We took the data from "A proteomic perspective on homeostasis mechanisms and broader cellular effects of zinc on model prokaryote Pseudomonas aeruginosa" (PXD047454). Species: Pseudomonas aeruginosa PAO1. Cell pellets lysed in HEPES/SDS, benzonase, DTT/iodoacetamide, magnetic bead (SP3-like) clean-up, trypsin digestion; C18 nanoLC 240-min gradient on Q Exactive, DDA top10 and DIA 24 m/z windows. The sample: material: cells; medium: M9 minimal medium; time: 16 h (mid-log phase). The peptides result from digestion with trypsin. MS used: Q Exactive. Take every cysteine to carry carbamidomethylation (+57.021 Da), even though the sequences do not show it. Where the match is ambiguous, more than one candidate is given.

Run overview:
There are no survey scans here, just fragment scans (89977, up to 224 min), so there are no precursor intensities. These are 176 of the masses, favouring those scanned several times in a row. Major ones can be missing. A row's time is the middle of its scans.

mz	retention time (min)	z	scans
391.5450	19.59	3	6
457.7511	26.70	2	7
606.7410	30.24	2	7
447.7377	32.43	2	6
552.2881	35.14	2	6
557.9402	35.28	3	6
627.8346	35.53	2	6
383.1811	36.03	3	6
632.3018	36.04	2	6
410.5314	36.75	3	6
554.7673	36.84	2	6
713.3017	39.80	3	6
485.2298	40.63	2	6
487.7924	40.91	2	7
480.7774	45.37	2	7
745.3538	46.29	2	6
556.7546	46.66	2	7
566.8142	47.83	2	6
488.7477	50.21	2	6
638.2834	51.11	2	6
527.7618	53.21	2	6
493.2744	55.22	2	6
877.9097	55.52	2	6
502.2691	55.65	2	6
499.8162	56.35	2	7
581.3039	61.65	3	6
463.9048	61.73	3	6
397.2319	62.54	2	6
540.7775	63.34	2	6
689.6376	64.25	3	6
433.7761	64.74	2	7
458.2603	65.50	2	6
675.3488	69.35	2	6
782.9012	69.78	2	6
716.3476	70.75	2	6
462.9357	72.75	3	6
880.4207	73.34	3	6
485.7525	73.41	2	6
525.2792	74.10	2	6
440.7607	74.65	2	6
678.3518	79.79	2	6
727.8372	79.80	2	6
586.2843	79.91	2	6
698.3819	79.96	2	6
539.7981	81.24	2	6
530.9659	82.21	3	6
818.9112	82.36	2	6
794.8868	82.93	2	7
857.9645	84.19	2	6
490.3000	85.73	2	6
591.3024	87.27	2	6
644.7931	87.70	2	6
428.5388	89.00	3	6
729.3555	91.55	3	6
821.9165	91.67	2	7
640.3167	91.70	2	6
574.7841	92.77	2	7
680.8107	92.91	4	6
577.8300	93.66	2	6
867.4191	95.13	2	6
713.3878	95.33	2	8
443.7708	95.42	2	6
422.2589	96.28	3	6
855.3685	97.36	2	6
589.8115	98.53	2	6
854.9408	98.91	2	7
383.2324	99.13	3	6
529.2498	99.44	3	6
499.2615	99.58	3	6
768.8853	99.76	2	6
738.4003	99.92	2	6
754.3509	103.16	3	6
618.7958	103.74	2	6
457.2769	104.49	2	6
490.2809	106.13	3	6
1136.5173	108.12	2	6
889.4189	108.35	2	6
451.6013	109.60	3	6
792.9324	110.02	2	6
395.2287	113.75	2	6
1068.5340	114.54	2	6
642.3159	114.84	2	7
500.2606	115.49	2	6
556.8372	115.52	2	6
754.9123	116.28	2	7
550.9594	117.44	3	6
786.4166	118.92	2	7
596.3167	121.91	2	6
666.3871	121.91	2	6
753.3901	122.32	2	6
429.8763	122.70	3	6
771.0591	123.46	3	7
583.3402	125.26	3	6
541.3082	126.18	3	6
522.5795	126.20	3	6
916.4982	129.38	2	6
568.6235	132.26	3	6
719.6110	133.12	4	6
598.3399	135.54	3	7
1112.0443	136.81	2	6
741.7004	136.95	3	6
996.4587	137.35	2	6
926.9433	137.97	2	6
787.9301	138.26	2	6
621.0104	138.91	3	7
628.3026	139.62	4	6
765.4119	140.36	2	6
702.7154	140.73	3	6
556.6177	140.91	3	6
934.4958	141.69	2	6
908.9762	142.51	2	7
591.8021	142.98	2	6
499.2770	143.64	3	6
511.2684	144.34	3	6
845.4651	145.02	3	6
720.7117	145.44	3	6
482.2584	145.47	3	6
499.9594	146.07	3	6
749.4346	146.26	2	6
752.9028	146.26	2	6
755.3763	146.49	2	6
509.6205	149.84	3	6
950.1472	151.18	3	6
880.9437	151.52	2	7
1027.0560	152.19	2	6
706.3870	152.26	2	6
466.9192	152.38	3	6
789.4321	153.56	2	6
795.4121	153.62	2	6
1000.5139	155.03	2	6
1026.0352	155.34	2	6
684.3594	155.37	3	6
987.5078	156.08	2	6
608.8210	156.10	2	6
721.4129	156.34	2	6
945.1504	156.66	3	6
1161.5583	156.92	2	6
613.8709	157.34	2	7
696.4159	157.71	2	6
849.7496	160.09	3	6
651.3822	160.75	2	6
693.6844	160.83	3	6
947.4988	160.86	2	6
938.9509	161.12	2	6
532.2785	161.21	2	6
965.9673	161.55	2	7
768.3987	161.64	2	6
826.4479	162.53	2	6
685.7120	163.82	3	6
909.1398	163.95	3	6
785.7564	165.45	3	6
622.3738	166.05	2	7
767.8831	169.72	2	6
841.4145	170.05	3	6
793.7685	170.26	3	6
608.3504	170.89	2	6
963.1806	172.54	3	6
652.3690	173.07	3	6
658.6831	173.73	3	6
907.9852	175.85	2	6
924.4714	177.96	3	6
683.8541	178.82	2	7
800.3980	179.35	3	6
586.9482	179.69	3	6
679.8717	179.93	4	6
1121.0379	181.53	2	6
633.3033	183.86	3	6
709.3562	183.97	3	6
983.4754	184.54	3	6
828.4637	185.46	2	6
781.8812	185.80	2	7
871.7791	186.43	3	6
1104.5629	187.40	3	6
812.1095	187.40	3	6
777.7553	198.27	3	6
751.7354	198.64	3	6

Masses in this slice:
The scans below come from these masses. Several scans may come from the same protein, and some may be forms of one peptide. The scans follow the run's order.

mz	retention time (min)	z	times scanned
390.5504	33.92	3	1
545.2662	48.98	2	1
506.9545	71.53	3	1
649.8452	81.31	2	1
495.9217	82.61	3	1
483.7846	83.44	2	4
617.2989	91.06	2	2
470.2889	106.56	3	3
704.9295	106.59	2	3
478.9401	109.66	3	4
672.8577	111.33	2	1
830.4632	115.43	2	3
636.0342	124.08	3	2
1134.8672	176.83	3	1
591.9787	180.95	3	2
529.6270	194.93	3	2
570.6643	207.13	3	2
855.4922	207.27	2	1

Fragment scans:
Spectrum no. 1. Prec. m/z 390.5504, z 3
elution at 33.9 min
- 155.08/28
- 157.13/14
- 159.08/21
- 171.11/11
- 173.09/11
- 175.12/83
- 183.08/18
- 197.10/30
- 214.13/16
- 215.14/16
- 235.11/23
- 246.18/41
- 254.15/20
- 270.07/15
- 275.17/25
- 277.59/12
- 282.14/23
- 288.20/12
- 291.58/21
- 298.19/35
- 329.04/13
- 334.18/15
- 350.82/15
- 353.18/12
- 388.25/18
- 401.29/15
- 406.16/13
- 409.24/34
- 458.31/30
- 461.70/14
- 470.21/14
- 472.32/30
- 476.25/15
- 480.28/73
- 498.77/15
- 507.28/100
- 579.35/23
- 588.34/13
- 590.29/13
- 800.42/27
Peak annotations: 175.12 [y1]; 498.77 [y9-NH3²⁺]; 507.28 [y9²⁺]; 590.29 [y5]; 800.42 [y7]
Suggested sequence: GVGRPINSVDR (99%)

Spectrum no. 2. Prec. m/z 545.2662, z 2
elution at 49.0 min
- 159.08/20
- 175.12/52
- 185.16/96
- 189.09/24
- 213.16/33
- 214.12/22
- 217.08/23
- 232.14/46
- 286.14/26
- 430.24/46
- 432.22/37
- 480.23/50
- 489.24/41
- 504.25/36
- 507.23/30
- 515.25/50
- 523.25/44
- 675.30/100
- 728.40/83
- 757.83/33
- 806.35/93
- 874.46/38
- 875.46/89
Peak annotations: no ion series assigned
Suggested sequence: unassigned

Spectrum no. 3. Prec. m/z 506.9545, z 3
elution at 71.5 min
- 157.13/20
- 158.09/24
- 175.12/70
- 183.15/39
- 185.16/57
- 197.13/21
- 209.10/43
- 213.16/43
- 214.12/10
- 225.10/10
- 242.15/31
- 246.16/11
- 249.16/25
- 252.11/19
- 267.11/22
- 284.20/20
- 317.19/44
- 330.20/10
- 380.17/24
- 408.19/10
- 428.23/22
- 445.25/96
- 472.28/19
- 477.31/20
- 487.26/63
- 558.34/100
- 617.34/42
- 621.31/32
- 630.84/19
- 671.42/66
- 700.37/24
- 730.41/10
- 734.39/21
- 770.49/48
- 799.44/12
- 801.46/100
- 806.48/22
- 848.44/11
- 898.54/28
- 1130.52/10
Peak annotations: 158.09 [y1-NH3]; 175.12 [y1]; 185.16 [internal VL-CO]; 213.16 [internal VL]; 242.15 [b3]; 246.16 [y2]; 252.11 [internal NH]; 317.19 [y3]; 380.17 [internal QNH]; 428.23 [y4-NH3]; 445.25 [y4]; 558.34 [y5]; 621.31 [b6]; 630.84 [y11-NH3²⁺]; 671.42 [y6]; 770.49 [y7]; 848.44 [b8]; 898.54 [y8]
Suggested sequence: GALQNHQVLIQAAR (99%)

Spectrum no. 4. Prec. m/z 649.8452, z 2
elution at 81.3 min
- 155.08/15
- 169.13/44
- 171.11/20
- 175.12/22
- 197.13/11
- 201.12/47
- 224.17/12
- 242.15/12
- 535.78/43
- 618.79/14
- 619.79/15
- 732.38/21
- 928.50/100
Peak annotations: 169.13 [internal PV-CO]; 171.11 [b2]; 175.12 [y1]; 197.13 [internal PV]; 242.15 [b3]; 732.38 [y7]; 928.50 [y9]
Suggested sequence: VAAEPVGVICAGR (90%)

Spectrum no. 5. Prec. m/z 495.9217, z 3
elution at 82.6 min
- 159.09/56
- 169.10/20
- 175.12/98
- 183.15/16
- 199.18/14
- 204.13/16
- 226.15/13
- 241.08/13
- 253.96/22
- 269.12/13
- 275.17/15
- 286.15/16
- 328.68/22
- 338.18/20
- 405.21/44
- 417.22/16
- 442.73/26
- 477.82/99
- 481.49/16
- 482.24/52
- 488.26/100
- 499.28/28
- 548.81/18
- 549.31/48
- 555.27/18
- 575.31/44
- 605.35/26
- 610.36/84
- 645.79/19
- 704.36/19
Peak annotations: 169.10 [b3-NH3²⁺]; 175.12 [y1]; 226.15 [b2]; 286.15 [y2-H2O]; 405.21 [y3]; 575.31 [y5]; 704.36 [y6]
Suggested sequence: KPQDALEEGLTER (80%)

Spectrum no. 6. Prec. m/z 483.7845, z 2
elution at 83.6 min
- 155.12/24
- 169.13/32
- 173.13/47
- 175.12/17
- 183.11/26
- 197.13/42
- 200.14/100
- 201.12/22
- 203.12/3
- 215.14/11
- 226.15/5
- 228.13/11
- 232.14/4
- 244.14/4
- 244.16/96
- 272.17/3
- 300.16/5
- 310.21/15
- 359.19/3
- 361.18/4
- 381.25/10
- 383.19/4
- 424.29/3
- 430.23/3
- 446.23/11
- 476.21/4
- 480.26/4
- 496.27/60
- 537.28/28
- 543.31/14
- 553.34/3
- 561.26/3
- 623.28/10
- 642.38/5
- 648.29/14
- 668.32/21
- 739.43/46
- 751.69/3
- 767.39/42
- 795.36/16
Peak annotations: 200.14 [a2]; 226.15 [y2-H2O]; 228.13 [b2]; 244.16 [y2]; 300.16 [internal LAD]; 310.21 [internal IPV]; 359.19 [y3]; 381.25 [internal PVLA]; 430.23 [y4]; 496.27 [internal PVLAD]; 543.31 [y5]; 642.38 [y6]; 739.43 [y7]
Suggested sequence: NIPVLADPK (99%)

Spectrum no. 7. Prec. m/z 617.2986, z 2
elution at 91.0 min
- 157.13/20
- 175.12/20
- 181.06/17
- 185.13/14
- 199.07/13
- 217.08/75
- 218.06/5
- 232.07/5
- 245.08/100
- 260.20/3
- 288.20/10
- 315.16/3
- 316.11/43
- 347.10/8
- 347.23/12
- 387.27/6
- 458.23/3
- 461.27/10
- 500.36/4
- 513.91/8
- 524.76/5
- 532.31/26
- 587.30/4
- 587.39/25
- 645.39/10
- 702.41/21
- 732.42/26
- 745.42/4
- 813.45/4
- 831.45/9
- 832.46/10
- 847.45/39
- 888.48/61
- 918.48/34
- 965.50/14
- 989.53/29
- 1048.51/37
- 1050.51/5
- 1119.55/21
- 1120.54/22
Peak annotations: 217.08 [a2]; 245.08 [b2]; 260.20 [y2]; 315.16 [internal NSL]; 316.11 [b3]; 347.23 [y3]; 461.27 [y4]; 532.31 [y5]; 645.39 [y6]; 732.42 [y7]; 847.45 [y8]; 918.48 [y9]; 989.53 [y10]
Suggested sequence: DEAADSLANSLK (99%)
Looks chimeric with: IACGEDSLVLR [z=2] - 175.12 [y1]; 185.13 [b2]; 288.20 [y2]; 387.27 [y3]; 500.36 [y4]; 587.39 [y5]; 702.41 [y6]; 888.48 [y8]; 1048.51 [y9]; 1119.55 [y10]

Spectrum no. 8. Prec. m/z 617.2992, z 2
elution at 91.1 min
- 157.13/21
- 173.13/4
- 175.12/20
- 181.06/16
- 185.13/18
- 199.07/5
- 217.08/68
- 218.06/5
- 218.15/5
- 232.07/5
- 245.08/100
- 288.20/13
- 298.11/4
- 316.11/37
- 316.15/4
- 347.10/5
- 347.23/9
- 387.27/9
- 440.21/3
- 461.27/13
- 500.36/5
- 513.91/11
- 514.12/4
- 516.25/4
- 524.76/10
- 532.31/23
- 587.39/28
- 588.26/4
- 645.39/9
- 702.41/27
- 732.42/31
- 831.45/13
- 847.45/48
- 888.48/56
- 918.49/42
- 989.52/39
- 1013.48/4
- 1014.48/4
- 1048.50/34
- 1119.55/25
The same precursor as scan 7 and at about the same time. Shared peaks include scan 7's y3, y4, y5, y6, y7, y8, y9 and y10.
Peak annotations: 217.08 [a2]; 245.08 [b2]; 298.11 [b3-H2O]; 316.11 [b3]; 316.15 [internal DSL]; 347.23 [y3]; 461.27 [y4]; 532.31 [y5]; 645.39 [y6]; 732.42 [y7]; 847.45 [y8]; 918.49 [y9]; 989.52 [y10]
Suggested sequence: DEAADSLANSLK (99%)
Looks chimeric with: IACGEDSLVLR [z=2] - 175.12 [y1]; 185.13 [b2]; 288.20 [y2]; 387.27 [y3]; 500.36 [y4]; 587.39 [y5]; 702.41 [y6]; 831.45 [y7]; 888.48 [y8]; 1048.50 [y9]; 1119.55 [y10]

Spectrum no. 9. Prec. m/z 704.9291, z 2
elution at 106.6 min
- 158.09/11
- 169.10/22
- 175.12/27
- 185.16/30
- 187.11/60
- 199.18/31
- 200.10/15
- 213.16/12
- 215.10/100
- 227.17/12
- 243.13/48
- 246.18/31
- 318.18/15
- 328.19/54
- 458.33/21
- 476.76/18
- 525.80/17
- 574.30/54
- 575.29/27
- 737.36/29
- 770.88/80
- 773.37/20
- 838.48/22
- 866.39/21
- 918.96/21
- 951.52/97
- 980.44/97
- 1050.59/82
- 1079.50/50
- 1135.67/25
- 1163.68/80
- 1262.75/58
Peak annotations: 199.18 [a2]; 227.17 [b2]; 246.18 [y2]; 328.19 [internal DVL]; 458.33 [y4]; 525.80 [b9²⁺]; 951.52 [b8]; 1050.59 [b9]; 1135.67 [a10]; 1163.68 [b10]; 1262.75 [b11]
Suggested sequence: LLEQVRPDVLVK (90%)

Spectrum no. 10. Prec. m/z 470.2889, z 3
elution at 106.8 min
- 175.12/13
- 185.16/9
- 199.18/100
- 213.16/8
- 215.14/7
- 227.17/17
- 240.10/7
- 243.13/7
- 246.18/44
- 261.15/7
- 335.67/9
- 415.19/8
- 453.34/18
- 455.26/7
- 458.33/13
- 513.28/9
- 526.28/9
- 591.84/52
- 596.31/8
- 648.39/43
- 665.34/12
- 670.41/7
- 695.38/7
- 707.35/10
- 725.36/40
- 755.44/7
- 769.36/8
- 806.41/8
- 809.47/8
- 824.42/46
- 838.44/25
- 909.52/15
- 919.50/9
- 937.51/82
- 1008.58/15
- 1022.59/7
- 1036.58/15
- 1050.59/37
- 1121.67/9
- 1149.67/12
The same neutral mass as scan 9, at another charge and at about the same time. The peaks in common include scan 9's b2, b9, y2 and y4.
Peak annotations: 185.16 [internal VL-CO]; 199.18 [a2]; 213.16 [internal VL]; 215.14 [internal LE-CO]; 227.17 [b2]; 243.13 [internal LE]; 246.18 [y2]; 458.33 [y4]; 513.28 [internal EQVR]; 591.84 [y10²⁺]; 648.39 [y11²⁺]; 670.41 [y6]; 1022.59 [a9]; 1050.59 [b9]
Suggested sequence: LLEQVRPDVLVK (99%)

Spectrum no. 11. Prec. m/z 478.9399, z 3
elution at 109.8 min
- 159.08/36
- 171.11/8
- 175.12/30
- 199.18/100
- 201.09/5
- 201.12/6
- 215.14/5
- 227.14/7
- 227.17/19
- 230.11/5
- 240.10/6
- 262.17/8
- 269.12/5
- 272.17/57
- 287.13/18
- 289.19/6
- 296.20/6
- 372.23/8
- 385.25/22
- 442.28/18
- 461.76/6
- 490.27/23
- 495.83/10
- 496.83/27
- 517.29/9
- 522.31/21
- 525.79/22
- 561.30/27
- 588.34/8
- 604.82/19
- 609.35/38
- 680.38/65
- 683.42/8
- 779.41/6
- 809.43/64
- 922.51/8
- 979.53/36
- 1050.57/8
Peak annotations: 159.08 [internal SA]; 171.11 [internal GL]; 175.12 [y1]; 199.18 [a2]; 201.09 [internal EA]; 201.12 [internal LS]; 227.17 [b2]; 230.11 [internal SAA]; 272.17 [y2]; 287.13 [internal SAAG]; 296.20 [b3-H2O]; 385.25 [y3]; 461.76 [y8²⁺]; 490.27 [y9²⁺]; 522.31 [y4]; 525.79 [b11²⁺]; 561.30 [y11²⁺]; 604.82 [y12²⁺]; 609.35 [y5]; 680.38 [y6]; 809.43 [y7]; 922.51 [y8]; 979.53 [y9]; 1050.57 [b11]
Suggested sequence: LLSAAGLEASHLPR (99%)

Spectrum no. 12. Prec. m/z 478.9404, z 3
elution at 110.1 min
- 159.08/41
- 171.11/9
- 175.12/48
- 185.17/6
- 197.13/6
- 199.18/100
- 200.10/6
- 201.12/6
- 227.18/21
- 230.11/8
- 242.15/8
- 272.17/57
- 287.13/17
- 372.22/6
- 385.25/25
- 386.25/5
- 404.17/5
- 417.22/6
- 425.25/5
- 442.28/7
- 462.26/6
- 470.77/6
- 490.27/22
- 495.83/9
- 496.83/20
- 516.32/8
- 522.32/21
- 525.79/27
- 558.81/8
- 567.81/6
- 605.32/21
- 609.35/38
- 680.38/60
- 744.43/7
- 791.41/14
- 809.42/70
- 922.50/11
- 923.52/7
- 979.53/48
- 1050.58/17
The same precursor as scan 11 and at about the same time. Shared peaks include scan 11's y3, y4, y5, y6, y7, y8, y9 and y9²⁺.
Peak annotations: 159.08 [internal SA]; 171.11 [internal GL]; 175.12 [y1]; 199.18 [a2]; 200.10 [internal AAG]; 201.12 [internal LS]; 227.18 [b2]; 230.11 [internal SAA]; 242.15 [internal AGL]; 272.17 [y2]; 287.13 [internal SAAG]; 385.25 [y3]; 490.27 [y9²⁺]; 522.32 [y4]; 525.79 [b11²⁺]; 609.35 [y5]; 680.38 [y6]; 791.41 [y7-H2O]; 809.42 [y7]; 922.50 [y8]; 979.53 [y9]
Suggested sequence: LLSAAGLEASHLPR (99%)

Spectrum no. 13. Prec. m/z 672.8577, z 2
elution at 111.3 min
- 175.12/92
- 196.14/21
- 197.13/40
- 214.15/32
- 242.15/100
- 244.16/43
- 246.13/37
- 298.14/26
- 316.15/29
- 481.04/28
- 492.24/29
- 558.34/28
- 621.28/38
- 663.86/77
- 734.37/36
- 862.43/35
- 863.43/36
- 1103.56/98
Peak annotations: 175.12 [y1]; 214.15 [a2]; 242.15 [b2]; 492.24 [y4]; 621.28 [y5]; 663.86 [precursor-H2O²⁺]; 734.37 [y6]; 862.43 [y7]; 863.43 [y7+i]; 1103.56 [y9]
Suggested sequence: QLLQQLESTER (99%)

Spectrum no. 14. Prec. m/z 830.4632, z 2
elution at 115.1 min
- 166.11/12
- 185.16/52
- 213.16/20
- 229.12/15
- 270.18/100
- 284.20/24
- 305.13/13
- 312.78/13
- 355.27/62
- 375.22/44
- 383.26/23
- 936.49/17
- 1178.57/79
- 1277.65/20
Peak annotations: 185.16 [a2]; 213.16 [b2]; 229.12 [internal VE]; 270.18 [b3]; 284.20 [internal LGL]; 355.27 [a4]; 375.22 [y3]; 383.26 [b4]; 1178.57 [y11]; 1277.65 [y12]
Suggested sequence: VLGLVENSSTTAIVEK (90%)

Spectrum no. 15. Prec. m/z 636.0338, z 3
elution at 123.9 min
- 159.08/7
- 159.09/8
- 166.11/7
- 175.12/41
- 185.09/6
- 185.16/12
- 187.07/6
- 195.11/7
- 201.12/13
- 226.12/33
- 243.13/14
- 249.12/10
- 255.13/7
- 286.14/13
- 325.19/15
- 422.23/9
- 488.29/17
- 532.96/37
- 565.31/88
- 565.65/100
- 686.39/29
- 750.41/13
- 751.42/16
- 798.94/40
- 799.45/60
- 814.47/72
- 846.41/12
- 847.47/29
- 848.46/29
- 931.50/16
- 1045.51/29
Peak annotations: 175.12 [y1]; 185.16 [a2]; 325.19 [internal PQV]; 488.29 [y8²⁺]; 532.96 [y14³⁺]; 565.31 [y15³⁺]; 565.65 [y15³⁺+i]; 686.39 [y12²⁺]; 750.41 [y13²⁺]; 798.94 [y14²⁺]; 847.47 [y15²⁺]
Suggested sequence: IVPPQVPAEYSLRPAIR (90%)

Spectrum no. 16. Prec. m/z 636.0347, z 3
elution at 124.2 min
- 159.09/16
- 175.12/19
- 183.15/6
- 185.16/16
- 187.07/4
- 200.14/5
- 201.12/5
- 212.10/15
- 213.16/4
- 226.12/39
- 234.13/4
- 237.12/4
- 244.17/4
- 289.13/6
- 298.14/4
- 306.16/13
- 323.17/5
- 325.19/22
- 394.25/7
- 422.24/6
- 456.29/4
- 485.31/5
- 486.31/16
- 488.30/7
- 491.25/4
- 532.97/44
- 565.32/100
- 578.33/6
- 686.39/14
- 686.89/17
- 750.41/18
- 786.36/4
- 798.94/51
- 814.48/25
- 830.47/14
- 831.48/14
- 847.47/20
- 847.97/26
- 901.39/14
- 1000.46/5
Same precursor as scan 15 and at about the same time. The peaks in common include scan 15's y1, y8²⁺, y12²⁺, y13²⁺, y14²⁺, y14³⁺, y15²⁺ and y15³⁺.
Peak annotations: 175.12 [y1]; 185.16 [a2]; 213.16 [b2]; 298.14 [internal PAE]; 323.17 [internal PPQ]; 325.19 [internal PQV]; 422.24 [internal VPPQ]; 456.29 [y4]; 488.30 [y8²⁺]; 532.97 [y14³⁺]; 565.32 [y15³⁺]; 686.39 [y12²⁺]; 686.89 [y12²⁺+i]; 750.41 [y13²⁺]; 798.94 [y14²⁺]; 847.47 [y15²⁺]; 847.97 [y15²⁺+i]
Suggested sequence: IVPPQVPAEYSLRPAIR (90%)

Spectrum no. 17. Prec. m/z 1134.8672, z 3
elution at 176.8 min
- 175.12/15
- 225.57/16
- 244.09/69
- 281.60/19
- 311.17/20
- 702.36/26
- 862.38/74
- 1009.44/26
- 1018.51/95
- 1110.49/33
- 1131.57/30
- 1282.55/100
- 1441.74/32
Peak annotations: 175.12 [y1]; 244.09 [b2]; 311.17 [internal PGGV]; 702.36 [y7]; 862.38 [y8]; 1009.44 [y9]; 1018.51 [b9]; 1110.49 [y10]; 1282.55 [y12]; 1441.74 [b14]
Suggested sequence: DQLPAWHGLPGGVIGLGDSSYGDTFCGGGEQVR (90%)

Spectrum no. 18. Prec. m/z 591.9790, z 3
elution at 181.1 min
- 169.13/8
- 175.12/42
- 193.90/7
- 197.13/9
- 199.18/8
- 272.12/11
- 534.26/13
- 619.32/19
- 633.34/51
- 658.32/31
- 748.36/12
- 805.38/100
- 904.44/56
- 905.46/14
Peak annotations: 169.13 [internal PV-CO]; 175.12 [y1]; 197.13 [internal PV]; 272.12 [internal VGD]; 534.26 [y4]; 633.34 [y5]; 658.32 [b6]; 748.36 [y6]; 805.38 [y7]; 904.44 [y8]
Suggested sequence: FDQAPVLVVGDVMLDR (90%)

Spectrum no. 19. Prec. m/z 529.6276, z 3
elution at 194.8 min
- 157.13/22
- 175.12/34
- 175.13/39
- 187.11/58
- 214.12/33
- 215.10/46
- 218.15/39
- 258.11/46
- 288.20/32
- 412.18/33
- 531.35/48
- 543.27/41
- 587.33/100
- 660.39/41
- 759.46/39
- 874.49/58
Peak annotations: 187.11 [internal VD-CO]; 214.12 [internal AAA]; 215.10 [internal VD]; 218.15 [y2]; 258.11 [internal DAA]; 412.18 [b5-H2O]; 531.35 [y5]; 660.39 [y6]; 759.46 [y7]; 874.49 [y8]
Suggested sequence: TDAAALAVDVESLLAK (90%)

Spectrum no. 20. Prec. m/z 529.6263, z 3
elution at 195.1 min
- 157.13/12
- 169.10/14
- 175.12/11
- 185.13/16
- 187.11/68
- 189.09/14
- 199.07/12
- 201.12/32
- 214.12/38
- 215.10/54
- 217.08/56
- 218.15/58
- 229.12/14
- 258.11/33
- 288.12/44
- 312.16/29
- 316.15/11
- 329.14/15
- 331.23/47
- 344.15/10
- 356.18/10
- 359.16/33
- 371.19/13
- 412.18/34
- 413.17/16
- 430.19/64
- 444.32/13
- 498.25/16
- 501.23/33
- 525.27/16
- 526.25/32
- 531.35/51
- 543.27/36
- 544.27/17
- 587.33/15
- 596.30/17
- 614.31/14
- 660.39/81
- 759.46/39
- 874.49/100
Same precursor as scan 19 and at about the same time. Recurring here: that scan's y2, y5, y6, y7 and y8.
Peak annotations: 157.13 [internal AL-CO]; 185.13 [internal AL]; 187.11 [internal VD-CO]; 189.09 [a2]; 199.07 [b2-H2O]; 201.12 [y2-NH3]; 214.12 [internal AAA]; 215.10 [internal VD]; 217.08 [b2]; 218.15 [y2]; 229.12 [internal VE]; 258.11 [internal DAA]; 288.12 [b3]; 316.15 [internal VES]; 329.14 [internal DAAA]; 331.23 [y3]; 344.15 [internal DVE]; 359.16 [b4]; 412.18 [b5-H2O]; 430.19 [b5]; 444.32 [y4]; 525.27 [b6-H2O]; 531.35 [y5]; 543.27 [b6]; 596.30 [b7-H2O]; 614.31 [b7]; 660.39 [y6]; 759.46 [y7]; 874.49 [y8]
Suggested sequence: TDAAALAVDVESLLAK (99%)

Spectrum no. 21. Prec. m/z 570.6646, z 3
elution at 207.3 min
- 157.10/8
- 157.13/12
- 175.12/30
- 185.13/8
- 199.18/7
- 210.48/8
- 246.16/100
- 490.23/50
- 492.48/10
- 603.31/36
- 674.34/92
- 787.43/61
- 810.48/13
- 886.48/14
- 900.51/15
Peak annotations: 157.10 [b2]; 157.13 [internal LA-CO]; 175.12 [y1]; 185.13 [internal LA]; 246.16 [y2]; 490.23 [y4]; 603.31 [y5]; 674.34 [y6]; 787.43 [y7]; 810.48 [b8]; 900.51 [y8]
Suggested sequence: GVLGLEQLLLAIEDAR (99%)

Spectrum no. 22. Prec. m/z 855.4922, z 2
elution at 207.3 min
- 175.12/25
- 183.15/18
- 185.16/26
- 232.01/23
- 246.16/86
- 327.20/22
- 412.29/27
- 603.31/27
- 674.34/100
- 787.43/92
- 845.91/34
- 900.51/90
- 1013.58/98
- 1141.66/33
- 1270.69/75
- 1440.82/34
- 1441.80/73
Same neutral mass as scan 21, in a different charge state and at about the same time. Shared peaks include that scan's y1, y2, y5, y6, y7 and y8.
Peak annotations: 175.12 [y1]; 246.16 [y2]; 327.20 [b4]; 603.31 [y5]; 674.34 [y6]; 787.43 [y7]; 900.51 [y8]; 1013.58 [y9]; 1141.66 [y10]; 1270.69 [y11]; 1440.82 [y13]
Suggested sequence: GVLGLEQLLLAIEDAR (99%)

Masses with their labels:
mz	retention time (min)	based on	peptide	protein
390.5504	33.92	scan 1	GVGRPINSVDR	hldE
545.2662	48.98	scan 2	unlabelled	-
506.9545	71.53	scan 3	GALQNHQVLIQAAR	hldE
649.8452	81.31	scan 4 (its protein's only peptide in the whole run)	VAAEPVGVICAGR	truA (rests on one peptide)
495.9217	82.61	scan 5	KPQDALEEGLTER (uncertain)	Probable transcriptional regulator (Q9I2Y0), if the peptide is right
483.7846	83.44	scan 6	NIPVLADPK	hldE
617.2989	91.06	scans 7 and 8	DEAADSLANSLK	hldE
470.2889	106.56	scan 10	LLEQVRPDVLVK	hldE
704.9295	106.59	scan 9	LLEQVRPDVLVK	hldE
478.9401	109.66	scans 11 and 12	LLSAAGLEASHLPR	PA3435
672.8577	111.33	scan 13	QLLQQLESTER	Probable transcriptional regulator (Q9I2Y0)
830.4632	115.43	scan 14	VLGLVENSSTTAIVEK	hldE
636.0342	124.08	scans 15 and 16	IVPPQVPAEYSLRPAIR	Probable transcriptional regulator (Q9I2Y0)
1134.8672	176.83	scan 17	DQLPAWHGLPGGVIGLGDSSYGDTFCGGGEQVR	PA3435
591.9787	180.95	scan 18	FDQAPVLVVGDVMLDR	hldE
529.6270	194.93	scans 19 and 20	TDAAALAVDVESLLAK	hldE
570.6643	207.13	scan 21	GVLGLEQLLLAIEDAR	hldE
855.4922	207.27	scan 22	GVLGLEQLLLAIEDAR	hldE

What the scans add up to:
- Scans 1, 3, 6, 7, 8, 9, 10, 14, 18, 19, 20, 21 and 22: 9 peptides of Bifunctional protein HldE (hldE, Q9HUG9). These scans cover residues 8-23, 76-87, 127-142, 154-167, 170-178, 320-335, 384-394, 419-430 and 454-469 of its 474 residues.
- Scans 11, 12 and 17: 2 peptides of Uncharacterized protein PA3435 (PA3435, Q9HYH1). These scans cover residues 24-37 and 76-108 of its 150 residues.
- Scans 13, 15 and 16: 2 peptides of Probable transcriptional regulator (PA1759, Q9I2Y0). These scans cover residues 17-33 and 800-810 of its 901 residues. Scan 5 may belong here too.